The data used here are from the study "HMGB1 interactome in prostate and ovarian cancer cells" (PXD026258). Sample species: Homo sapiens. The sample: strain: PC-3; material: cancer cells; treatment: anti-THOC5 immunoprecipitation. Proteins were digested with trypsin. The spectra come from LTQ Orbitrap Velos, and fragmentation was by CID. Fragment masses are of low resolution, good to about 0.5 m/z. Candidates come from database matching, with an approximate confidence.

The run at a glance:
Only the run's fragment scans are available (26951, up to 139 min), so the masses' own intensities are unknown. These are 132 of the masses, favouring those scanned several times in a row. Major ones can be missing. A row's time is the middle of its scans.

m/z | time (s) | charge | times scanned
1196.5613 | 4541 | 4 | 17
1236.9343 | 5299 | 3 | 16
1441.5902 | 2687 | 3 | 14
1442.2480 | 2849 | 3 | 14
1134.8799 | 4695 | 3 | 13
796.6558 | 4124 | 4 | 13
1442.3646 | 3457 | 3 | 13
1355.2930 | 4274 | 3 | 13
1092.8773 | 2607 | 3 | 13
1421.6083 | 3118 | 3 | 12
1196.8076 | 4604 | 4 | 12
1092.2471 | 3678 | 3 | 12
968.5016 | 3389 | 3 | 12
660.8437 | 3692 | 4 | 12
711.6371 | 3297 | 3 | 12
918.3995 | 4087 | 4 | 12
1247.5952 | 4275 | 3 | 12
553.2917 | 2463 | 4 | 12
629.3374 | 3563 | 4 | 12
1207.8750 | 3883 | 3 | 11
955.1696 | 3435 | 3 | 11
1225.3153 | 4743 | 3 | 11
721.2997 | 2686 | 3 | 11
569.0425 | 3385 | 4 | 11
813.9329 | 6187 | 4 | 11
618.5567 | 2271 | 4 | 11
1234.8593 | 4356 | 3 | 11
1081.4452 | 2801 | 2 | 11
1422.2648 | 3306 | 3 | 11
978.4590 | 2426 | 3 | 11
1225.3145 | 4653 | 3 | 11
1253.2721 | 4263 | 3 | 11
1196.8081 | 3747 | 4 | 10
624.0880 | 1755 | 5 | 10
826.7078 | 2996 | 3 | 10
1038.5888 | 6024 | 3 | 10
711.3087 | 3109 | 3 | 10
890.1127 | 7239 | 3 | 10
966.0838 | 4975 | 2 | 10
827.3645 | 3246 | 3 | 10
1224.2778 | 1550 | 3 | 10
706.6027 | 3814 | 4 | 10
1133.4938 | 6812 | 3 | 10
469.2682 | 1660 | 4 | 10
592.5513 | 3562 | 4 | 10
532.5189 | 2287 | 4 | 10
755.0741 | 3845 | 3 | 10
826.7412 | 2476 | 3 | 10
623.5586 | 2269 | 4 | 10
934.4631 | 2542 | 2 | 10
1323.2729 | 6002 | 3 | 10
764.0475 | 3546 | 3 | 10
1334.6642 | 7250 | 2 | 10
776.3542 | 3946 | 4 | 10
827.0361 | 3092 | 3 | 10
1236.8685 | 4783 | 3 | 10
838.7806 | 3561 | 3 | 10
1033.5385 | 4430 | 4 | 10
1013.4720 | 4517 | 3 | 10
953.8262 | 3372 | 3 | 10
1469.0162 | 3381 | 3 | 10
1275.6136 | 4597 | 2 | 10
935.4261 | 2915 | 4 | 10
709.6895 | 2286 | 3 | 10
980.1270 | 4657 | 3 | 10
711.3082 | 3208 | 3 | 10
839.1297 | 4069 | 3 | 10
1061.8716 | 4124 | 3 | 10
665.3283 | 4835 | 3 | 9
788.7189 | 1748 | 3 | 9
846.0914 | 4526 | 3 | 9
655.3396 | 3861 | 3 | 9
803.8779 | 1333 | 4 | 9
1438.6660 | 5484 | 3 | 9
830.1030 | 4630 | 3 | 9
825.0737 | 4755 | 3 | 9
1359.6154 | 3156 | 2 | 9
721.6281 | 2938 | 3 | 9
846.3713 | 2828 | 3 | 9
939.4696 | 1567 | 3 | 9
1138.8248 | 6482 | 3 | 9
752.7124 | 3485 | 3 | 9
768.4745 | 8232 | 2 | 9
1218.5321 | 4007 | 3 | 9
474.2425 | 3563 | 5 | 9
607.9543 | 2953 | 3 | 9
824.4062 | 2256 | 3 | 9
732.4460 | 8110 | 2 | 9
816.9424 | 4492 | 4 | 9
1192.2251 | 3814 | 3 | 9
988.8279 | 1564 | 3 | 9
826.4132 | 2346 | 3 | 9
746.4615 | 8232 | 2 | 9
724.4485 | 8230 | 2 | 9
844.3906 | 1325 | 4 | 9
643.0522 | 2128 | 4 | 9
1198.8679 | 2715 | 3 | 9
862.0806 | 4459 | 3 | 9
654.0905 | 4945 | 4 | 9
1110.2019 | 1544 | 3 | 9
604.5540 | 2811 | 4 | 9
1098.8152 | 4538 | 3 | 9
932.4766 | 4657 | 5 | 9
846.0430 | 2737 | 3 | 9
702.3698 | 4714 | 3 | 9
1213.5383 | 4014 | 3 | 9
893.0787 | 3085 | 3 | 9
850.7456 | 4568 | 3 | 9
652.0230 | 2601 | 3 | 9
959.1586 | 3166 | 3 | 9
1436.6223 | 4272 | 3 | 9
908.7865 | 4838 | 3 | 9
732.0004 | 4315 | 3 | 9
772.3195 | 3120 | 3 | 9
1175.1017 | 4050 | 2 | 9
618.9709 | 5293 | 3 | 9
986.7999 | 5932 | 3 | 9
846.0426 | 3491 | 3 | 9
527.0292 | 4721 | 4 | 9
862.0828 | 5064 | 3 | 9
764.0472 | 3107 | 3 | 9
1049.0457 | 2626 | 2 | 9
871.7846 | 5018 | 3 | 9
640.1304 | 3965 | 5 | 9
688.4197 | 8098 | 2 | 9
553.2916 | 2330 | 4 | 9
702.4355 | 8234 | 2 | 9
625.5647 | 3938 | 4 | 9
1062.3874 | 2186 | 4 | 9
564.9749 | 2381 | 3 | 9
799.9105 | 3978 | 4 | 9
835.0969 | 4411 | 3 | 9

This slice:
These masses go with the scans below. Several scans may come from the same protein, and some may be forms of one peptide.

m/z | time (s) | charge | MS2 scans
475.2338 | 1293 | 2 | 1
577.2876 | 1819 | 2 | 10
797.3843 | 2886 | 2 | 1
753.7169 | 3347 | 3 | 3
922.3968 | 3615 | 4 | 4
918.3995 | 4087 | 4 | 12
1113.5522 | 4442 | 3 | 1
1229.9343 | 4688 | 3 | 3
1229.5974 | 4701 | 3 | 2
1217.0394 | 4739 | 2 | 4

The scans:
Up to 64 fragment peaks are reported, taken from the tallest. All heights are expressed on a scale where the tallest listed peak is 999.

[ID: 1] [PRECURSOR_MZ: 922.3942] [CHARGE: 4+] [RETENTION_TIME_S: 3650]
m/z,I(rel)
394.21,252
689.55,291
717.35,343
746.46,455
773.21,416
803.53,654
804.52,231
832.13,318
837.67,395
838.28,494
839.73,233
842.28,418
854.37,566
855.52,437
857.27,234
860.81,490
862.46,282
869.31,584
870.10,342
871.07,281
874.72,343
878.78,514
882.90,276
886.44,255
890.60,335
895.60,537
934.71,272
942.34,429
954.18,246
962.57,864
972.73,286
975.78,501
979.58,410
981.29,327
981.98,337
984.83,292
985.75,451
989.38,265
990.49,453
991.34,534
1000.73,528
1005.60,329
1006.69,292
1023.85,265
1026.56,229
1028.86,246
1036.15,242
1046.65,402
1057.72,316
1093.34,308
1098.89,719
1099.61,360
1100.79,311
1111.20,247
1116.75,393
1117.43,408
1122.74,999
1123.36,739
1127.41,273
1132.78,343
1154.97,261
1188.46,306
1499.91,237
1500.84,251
First choice: SAYPGQITSNM[+15.9949]FCAGYLEGGKDSCQGDSGGPVVCSGK
Reliability: 0.90
Peak assignments: 394.21 y4, 689.55 y7, 746.46 y8, 803.53 y9, 890.60 y10, 1005.60 y11, 869.31 y19^2, 990.49 y21^2, 1028.86 y31^3, 1122.74 y34^3, 717.35 b7, 975.78 b18^2, 1499.91 b30^2, 804.52 y9+i

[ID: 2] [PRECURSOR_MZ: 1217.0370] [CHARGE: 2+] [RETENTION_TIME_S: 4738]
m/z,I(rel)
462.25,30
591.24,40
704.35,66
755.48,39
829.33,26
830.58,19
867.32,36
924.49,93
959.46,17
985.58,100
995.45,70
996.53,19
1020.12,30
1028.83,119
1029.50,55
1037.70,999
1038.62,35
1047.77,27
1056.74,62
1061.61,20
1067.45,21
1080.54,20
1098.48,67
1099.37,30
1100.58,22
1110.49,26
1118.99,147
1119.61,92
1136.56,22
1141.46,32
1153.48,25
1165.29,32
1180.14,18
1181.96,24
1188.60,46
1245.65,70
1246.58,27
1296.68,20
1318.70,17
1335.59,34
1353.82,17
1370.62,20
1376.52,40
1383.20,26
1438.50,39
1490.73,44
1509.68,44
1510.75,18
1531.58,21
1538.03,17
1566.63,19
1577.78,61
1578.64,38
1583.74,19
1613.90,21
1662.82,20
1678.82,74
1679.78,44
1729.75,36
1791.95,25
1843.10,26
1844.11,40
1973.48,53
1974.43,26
First choice: unknown

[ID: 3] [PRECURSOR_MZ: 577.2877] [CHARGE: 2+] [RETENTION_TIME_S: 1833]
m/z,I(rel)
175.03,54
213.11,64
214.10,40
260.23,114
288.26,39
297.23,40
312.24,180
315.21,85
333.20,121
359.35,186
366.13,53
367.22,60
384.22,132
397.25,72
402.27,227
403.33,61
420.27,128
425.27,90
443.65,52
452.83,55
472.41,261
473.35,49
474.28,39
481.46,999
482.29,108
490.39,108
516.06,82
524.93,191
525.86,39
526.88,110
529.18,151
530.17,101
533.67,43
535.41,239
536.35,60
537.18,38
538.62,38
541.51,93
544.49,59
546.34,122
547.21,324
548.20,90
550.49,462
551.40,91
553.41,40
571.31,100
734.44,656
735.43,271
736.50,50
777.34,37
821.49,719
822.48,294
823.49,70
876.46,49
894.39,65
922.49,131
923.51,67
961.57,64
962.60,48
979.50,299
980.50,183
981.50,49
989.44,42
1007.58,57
First choice: SSGTSYPDVLK
Reliability: 0.99
Peak assignments: 260.23 y2, 359.35 y3, 474.28 y4, 571.31 y5, 734.44 y6, 821.49 y7, 922.49 y8, 979.50 y9, 490.39 y9^2, 175.03 b2, 333.20 b4, 420.27 b5, 894.39 b9, 1007.58 b10, 553.41 y5-18, 961.57 y9-18, 481.46 y9-18^2, 524.93 y10-18^2, 315.21 b4-18, 777.34 b8-18, 876.46 b9-18, 989.44 b10-18, 402.27 b5-18 or y7-18^2, 735.43 y6+i, 822.48 y7+i, 923.51 y8+i, 980.50 y9+i

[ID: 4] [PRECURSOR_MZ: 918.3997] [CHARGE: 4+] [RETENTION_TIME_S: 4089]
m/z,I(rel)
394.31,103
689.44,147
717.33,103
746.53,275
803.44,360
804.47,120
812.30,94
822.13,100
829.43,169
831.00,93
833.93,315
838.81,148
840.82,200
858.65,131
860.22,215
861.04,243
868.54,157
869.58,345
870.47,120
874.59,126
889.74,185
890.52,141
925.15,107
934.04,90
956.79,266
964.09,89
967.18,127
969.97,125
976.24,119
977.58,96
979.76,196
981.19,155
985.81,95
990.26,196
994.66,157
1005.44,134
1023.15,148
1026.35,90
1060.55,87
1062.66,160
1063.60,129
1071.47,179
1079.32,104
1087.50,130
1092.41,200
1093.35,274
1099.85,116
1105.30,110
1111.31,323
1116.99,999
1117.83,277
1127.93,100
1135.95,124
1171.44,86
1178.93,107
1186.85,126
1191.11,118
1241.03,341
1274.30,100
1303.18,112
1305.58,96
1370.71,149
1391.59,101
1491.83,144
Relative to scan 1, this peptide measures about 15.98 Da lighter. The peaks in common include that scan's b7, y4, y7, y8, y9, y11 and y19^2. Shifted by that mass, divided by the ion's charge: that scan's b30^2 to 1491.83.
First choice: SAYPGQITSNMFCAGYLEGGKDSCQGDSGGPVVCSGK
Reliability: 0.90
Peak assignments: 394.31 y4, 689.44 y7, 746.53 y8, 803.44 y9, 1005.44 y11, 1062.66 y12, 869.58 y19^2, 934.04 y20^2, 985.81 y30^3, 717.33 b7, 1241.03 b24^2, 1491.83 b30^2, 804.47 y9+i, 1063.60 y12+i

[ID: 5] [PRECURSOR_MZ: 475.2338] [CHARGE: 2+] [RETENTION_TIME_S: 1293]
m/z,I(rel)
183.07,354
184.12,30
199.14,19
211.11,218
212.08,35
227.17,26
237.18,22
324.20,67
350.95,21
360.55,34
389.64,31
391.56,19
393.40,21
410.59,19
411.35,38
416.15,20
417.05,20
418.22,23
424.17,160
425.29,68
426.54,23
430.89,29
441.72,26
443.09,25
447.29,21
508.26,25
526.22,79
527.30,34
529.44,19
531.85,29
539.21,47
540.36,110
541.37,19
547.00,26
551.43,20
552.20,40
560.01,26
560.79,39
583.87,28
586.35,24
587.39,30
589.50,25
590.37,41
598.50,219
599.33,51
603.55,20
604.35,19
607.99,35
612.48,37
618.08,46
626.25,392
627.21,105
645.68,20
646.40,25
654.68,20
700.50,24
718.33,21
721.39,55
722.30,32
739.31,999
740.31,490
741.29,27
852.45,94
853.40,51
First choice: PILSDSSCK
Reliability: 0.90
Peak assignments: 424.17 y4, 539.21 y5, 626.25 y6, 739.31 y7, 852.45 y8, 211.11 b2, 324.20 b3, 411.35 b4, 526.22 b5, 721.39 y7-18, 508.26 b5-18, 183.07 a2, 527.30 b5+i, 627.21 y6+i, 740.31 y7+i, 853.40 y8+i

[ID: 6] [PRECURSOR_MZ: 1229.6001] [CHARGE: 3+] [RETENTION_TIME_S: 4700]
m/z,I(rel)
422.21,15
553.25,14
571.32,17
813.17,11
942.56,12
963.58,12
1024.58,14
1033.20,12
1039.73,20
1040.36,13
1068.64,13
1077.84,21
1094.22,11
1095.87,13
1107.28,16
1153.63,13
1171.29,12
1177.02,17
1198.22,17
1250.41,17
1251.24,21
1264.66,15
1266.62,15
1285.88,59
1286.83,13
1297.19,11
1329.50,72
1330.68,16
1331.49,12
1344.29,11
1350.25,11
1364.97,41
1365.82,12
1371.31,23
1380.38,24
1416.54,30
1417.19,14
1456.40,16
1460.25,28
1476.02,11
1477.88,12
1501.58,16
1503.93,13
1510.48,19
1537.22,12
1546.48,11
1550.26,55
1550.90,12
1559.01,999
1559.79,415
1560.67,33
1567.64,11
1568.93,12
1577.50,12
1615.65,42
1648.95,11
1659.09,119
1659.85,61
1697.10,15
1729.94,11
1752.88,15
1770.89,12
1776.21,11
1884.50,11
First choice: VASISLPTSCASAGTQCLISGWGNTKSSGTSYPDVLK
Reliability: 0.90
Peak assignments: 1285.88 y25^2, 1329.50 y26^2, 1364.97 y27^2, 1416.54 y28^2, 1615.65 y32^2, 1659.09 y33^2, 1559.01 y31^2 or b32^2

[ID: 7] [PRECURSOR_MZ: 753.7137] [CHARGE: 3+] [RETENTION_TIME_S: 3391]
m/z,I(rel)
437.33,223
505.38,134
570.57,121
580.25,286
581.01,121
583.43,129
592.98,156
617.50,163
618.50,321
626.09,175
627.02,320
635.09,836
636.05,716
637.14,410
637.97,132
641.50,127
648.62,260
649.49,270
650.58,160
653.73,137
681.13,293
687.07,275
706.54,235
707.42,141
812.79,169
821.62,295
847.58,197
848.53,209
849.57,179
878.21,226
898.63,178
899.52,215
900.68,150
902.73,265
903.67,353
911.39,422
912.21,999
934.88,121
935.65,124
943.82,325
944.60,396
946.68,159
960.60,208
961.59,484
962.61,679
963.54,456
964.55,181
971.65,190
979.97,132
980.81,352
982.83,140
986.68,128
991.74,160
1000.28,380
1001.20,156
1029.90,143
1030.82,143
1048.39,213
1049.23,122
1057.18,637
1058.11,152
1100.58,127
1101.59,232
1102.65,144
First choice: EYPNSGPQLLGGILADEMGLGK
Reliability: 0.90
Peak assignments: 505.38 y5, 935.65 y19^2, 943.82 b18^2, 1057.18 b21^2

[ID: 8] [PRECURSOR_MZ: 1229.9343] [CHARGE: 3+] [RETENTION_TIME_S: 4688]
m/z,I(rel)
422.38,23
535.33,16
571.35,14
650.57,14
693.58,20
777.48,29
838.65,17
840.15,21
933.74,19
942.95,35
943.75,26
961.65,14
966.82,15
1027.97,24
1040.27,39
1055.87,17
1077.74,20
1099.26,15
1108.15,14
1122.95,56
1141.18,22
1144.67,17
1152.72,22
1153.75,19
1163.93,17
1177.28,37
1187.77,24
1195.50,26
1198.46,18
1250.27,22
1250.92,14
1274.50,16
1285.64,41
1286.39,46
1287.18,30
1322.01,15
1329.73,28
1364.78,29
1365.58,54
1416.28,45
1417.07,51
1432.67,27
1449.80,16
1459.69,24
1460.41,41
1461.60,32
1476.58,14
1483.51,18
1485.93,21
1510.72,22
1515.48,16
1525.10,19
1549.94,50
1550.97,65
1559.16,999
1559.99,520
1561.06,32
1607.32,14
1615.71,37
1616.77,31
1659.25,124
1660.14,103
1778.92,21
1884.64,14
First choice: VASISLPTSCASAGTQCLISGWGNTKSSGTSYPDVLK selected as M+1
Reliability: 0.55
Other possibilities: VASISLPTSCASAGTQCLISGWGN[+0.9840]TKSSGTSYPDVLK 0.20; anything else 0.25
Either deamidation, or the instrument picked a heavier isotope.
Peak assignments under the best match: 777.48 y15^2, 1250.27 y24^2, 1285.64 y25^2, 1416.28 y28^2, 1459.69 y29^2, 1659.25 y33^2, 1778.92 y17-18, 1559.16 y31^2 or b32^2

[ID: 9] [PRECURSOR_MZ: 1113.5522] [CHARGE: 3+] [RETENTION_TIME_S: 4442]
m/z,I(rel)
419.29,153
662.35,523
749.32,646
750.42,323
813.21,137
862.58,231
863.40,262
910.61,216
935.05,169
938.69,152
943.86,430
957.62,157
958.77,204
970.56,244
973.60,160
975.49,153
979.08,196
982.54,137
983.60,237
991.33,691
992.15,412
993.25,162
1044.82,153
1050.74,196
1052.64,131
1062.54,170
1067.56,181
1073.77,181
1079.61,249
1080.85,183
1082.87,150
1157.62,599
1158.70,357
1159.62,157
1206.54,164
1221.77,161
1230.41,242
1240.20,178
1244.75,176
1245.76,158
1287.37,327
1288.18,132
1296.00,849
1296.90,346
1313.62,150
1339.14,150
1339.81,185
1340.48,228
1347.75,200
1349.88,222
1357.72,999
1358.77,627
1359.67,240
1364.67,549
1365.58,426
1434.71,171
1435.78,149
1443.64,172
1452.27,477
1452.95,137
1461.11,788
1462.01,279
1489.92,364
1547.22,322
First choice: SAASLNSRVASISLPTSCASAGTQCLISGWGNTK
Reliability: 0.90
Peak assignments: 419.29 y4, 662.35 y6, 749.32 y7, 862.58 y8, 975.49 y9, 1206.54 y11, 1364.67 y13, 991.33 y20^2, 970.56 y29^3, 1157.62 b12, 1244.75 b13, 1357.72 b14, 1296.00 b27^2, 1339.14 b28^2, 1461.11 b30^2, 982.54 y20-18^2, 979.08 b21-18^2, 750.42 y7+i, 1158.70 b12+i, 1245.76 b13+i, 1358.77 b14+i, 1365.58 y13+i

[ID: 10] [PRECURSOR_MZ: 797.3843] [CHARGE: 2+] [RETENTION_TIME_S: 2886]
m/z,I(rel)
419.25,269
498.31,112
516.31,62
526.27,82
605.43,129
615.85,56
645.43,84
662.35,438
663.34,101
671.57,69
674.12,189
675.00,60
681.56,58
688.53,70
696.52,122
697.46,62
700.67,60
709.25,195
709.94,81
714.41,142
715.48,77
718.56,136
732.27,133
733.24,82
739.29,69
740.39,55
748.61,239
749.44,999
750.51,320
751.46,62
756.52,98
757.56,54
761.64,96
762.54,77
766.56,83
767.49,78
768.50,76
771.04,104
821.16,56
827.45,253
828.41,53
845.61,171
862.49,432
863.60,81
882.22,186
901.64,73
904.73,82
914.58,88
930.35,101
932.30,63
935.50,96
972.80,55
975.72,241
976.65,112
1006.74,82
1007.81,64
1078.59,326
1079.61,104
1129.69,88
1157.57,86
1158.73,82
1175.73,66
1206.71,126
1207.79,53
Relative to scan 9, the neutral mass is about 1744.88 Da lighter. Recurring here: that scan's y4, y6, y7, y8, y9 and y11.
First choice: ASAGTQCLISGWGNTK
Reliability: 0.90
Peak assignments: 419.25 y4, 605.43 y5, 662.35 y6, 749.44 y7, 862.49 y8, 975.72 y9, 1078.59 y10, 1206.71 y11, 718.56 y14^2, 516.31 b6, 1175.73 b12, 498.31 b6-18, 714.41 b8-18, 827.45 b9-18, 914.58 b10-18, 1157.57 b12-18, 645.43 y6-17 or y12-18^2, 663.34 y6+i, 750.51 y7+i, 863.60 y8+i, 976.65 y9+i, 1079.61 y10+i, 1207.79 y11+i

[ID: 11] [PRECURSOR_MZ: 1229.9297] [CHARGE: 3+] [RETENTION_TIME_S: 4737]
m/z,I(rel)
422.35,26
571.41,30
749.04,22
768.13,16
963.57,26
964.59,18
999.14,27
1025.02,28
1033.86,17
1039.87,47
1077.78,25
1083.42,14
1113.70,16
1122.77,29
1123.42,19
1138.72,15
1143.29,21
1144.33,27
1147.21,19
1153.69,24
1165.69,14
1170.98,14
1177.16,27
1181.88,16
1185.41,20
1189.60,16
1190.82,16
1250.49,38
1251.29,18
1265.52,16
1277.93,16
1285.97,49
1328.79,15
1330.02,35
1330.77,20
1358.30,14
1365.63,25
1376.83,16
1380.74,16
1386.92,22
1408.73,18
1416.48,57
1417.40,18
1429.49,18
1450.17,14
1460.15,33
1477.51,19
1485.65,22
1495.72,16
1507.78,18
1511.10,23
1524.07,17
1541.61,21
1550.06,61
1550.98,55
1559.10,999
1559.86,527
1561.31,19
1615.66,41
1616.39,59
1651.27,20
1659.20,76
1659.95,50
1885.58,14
First choice: VASISLPTSCASAGTQ[+0.9840]CLISGWGNTKSSGTSYPDVLK
Reliability: 0.45
Other possibilities: VASISLPTSCASAGTQCLISGWGN[+0.9840]TKSSGTSYPDVLK 0.20; anything else 0.35
The peaks do not settle the modification site.
Peak assignments under the best match: 749.04 y14^2, 999.14 y19^2, 1330.02 y26^2, 1460.15 y29^2, 1511.10 y30^2, 1077.78 y32^3, 1659.20 y33^2, 1559.10 y31^2 or b32^2

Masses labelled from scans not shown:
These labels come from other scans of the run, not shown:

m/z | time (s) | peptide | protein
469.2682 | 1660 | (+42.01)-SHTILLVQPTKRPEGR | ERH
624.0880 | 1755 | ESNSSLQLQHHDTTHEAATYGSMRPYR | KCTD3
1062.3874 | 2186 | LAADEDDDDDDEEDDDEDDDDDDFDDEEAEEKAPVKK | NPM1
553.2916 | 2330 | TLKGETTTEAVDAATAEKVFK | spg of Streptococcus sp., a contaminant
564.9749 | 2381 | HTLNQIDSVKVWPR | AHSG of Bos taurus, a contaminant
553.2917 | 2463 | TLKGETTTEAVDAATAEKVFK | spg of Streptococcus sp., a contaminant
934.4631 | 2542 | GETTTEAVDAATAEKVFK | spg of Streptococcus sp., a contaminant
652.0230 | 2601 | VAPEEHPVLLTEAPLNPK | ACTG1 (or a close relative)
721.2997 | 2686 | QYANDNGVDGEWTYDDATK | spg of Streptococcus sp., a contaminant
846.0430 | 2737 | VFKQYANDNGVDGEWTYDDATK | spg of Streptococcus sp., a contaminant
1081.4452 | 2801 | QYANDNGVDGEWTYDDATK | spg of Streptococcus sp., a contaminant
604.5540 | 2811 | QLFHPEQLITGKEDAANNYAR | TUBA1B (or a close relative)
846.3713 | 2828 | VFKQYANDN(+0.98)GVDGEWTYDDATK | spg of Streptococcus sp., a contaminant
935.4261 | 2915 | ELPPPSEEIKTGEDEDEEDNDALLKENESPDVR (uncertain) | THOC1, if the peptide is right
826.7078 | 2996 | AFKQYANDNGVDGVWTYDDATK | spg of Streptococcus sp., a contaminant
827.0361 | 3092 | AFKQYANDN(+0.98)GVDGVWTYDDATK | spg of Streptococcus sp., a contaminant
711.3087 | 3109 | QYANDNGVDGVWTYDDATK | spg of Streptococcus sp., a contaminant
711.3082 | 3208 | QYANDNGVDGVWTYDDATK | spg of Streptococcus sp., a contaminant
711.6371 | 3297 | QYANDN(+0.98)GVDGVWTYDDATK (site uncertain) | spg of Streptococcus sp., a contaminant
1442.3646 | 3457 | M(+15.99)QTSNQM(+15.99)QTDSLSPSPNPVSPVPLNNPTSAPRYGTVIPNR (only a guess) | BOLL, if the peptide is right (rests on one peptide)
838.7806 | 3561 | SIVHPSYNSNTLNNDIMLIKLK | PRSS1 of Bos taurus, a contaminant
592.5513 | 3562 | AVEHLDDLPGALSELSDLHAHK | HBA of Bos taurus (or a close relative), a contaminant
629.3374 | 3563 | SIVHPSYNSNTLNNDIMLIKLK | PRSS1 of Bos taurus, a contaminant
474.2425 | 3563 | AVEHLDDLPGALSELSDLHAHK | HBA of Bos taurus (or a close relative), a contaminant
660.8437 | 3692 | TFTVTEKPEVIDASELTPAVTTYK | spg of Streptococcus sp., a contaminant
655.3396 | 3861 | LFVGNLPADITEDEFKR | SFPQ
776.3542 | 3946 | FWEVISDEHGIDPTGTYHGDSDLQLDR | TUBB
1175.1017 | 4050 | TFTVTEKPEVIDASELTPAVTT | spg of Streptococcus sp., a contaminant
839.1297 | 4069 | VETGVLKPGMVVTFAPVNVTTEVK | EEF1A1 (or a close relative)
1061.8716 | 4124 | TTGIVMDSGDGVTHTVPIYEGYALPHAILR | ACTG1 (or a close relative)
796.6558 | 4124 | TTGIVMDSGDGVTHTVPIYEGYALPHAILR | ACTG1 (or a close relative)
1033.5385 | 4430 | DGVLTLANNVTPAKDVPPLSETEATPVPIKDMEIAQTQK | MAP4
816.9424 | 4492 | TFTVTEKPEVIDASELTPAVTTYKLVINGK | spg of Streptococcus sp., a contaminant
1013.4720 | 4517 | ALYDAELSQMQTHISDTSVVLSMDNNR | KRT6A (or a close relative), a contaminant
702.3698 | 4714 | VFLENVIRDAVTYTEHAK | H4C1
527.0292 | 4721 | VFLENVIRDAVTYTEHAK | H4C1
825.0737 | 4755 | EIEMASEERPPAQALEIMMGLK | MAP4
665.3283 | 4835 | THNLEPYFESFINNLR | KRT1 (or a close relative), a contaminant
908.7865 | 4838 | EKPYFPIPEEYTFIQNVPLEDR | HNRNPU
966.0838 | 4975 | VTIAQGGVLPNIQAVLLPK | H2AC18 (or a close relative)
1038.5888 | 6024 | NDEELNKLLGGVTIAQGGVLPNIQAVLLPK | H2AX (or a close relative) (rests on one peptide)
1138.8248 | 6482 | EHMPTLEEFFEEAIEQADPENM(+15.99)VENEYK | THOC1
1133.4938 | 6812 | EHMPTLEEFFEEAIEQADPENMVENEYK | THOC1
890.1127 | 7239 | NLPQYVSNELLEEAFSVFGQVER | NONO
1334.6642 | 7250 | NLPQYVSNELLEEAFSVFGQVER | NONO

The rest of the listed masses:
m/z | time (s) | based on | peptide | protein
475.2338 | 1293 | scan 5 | PILSDSSCK | PRSS1 of Bos taurus, a contaminant
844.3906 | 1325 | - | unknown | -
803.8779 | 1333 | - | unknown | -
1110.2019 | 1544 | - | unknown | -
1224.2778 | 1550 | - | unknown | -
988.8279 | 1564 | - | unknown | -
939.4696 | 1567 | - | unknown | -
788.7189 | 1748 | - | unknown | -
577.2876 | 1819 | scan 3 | SSGTSYPDVLK | PRSS1 of Bos taurus, a contaminant
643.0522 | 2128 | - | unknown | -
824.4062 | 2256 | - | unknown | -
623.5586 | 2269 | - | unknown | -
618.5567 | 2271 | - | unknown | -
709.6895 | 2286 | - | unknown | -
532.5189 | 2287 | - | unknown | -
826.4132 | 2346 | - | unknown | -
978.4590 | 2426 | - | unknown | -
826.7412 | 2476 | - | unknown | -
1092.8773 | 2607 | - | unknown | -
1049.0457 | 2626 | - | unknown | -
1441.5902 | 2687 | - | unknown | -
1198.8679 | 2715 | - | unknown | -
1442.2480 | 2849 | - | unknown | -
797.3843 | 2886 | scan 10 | ASAGTQCLISGWGNTK | PRSS1 of Bos taurus, a contaminant
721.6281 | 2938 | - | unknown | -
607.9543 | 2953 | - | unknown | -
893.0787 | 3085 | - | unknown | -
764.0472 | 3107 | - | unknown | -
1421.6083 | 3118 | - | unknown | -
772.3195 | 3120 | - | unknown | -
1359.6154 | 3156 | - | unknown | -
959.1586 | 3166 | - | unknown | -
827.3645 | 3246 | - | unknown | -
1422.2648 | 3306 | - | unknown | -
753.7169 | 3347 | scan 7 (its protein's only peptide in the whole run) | EYPNSGPQLLGGILADEMGLGK | SHPRH (rests on one peptide)
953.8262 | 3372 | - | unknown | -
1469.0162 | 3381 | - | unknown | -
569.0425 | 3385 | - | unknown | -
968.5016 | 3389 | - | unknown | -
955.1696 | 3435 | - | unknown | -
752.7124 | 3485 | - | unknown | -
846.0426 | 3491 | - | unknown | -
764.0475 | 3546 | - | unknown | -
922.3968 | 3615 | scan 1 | SAYPGQITSNM[+15.9949]FCAGYLEGGKDSCQGDSGGPVVCSGK | PRSS1 of Bos taurus, a contaminant
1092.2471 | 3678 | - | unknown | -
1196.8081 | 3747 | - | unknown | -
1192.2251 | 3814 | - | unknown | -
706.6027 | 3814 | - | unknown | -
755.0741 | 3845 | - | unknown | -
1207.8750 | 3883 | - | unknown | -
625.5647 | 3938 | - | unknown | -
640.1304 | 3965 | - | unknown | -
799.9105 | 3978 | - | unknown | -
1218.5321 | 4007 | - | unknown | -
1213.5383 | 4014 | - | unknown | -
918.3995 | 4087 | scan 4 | SAYPGQITSNMFCAGYLEGGKDSCQGDSGGPVVCSGK | PRSS1 of Bos taurus, a contaminant
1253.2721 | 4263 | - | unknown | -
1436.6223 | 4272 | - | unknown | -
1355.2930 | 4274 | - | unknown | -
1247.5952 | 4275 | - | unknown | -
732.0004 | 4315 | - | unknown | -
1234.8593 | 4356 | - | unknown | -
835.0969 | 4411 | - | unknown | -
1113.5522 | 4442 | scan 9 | SAASLNSRVASISLPTSCASAGTQCLISGWGNTK | PRSS1 of Bos taurus, a contaminant
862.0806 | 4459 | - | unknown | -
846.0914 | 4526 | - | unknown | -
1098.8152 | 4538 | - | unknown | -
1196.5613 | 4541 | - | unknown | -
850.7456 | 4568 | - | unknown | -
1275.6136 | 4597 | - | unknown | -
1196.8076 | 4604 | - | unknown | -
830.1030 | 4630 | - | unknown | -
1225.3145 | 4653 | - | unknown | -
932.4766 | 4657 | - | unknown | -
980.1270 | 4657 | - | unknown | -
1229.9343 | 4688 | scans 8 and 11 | VASISLPTSCASAGTQCLISGWGNTKSSGTSYPDVLK selected as M+1 (uncertain) | PRSS1 of Bos taurus, a contaminant, if the peptide is right
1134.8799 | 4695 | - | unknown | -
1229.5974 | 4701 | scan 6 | VASISLPTSCASAGTQCLISGWGNTKSSGTSYPDVLK | PRSS1 of Bos taurus, a contaminant
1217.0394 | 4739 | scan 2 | unknown | -
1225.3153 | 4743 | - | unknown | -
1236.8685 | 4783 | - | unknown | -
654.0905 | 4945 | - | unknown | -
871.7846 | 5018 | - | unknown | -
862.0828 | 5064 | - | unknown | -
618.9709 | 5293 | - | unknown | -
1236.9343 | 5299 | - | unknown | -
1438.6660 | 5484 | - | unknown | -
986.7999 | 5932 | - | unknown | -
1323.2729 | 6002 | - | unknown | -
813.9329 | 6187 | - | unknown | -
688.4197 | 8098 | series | likely an ethoxylated polymer, in a series with steps of C2H4O | -
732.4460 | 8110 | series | likely an ethoxylated polymer, in a series with steps of C2H4O | -
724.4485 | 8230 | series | likely an ethoxylated polymer, in a series with steps of C2H4O | -
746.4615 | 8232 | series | likely an ethoxylated polymer, in a series with steps of C2H4O | -
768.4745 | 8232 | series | likely an ethoxylated polymer, in a series with steps of C2H4O | -
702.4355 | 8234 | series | likely an ethoxylated polymer, in a series with steps of C2H4O | -

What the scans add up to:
- Scans 1, 3, 4, 5, 6, 9 and 10: 6 peptides of Serine protease 1 (PRSS1, P00760, Bos taurus), a common contaminant. These scans cover residues 115-159 and 164-209 of its 246 residues. Scans 8 and 11 may belong here too.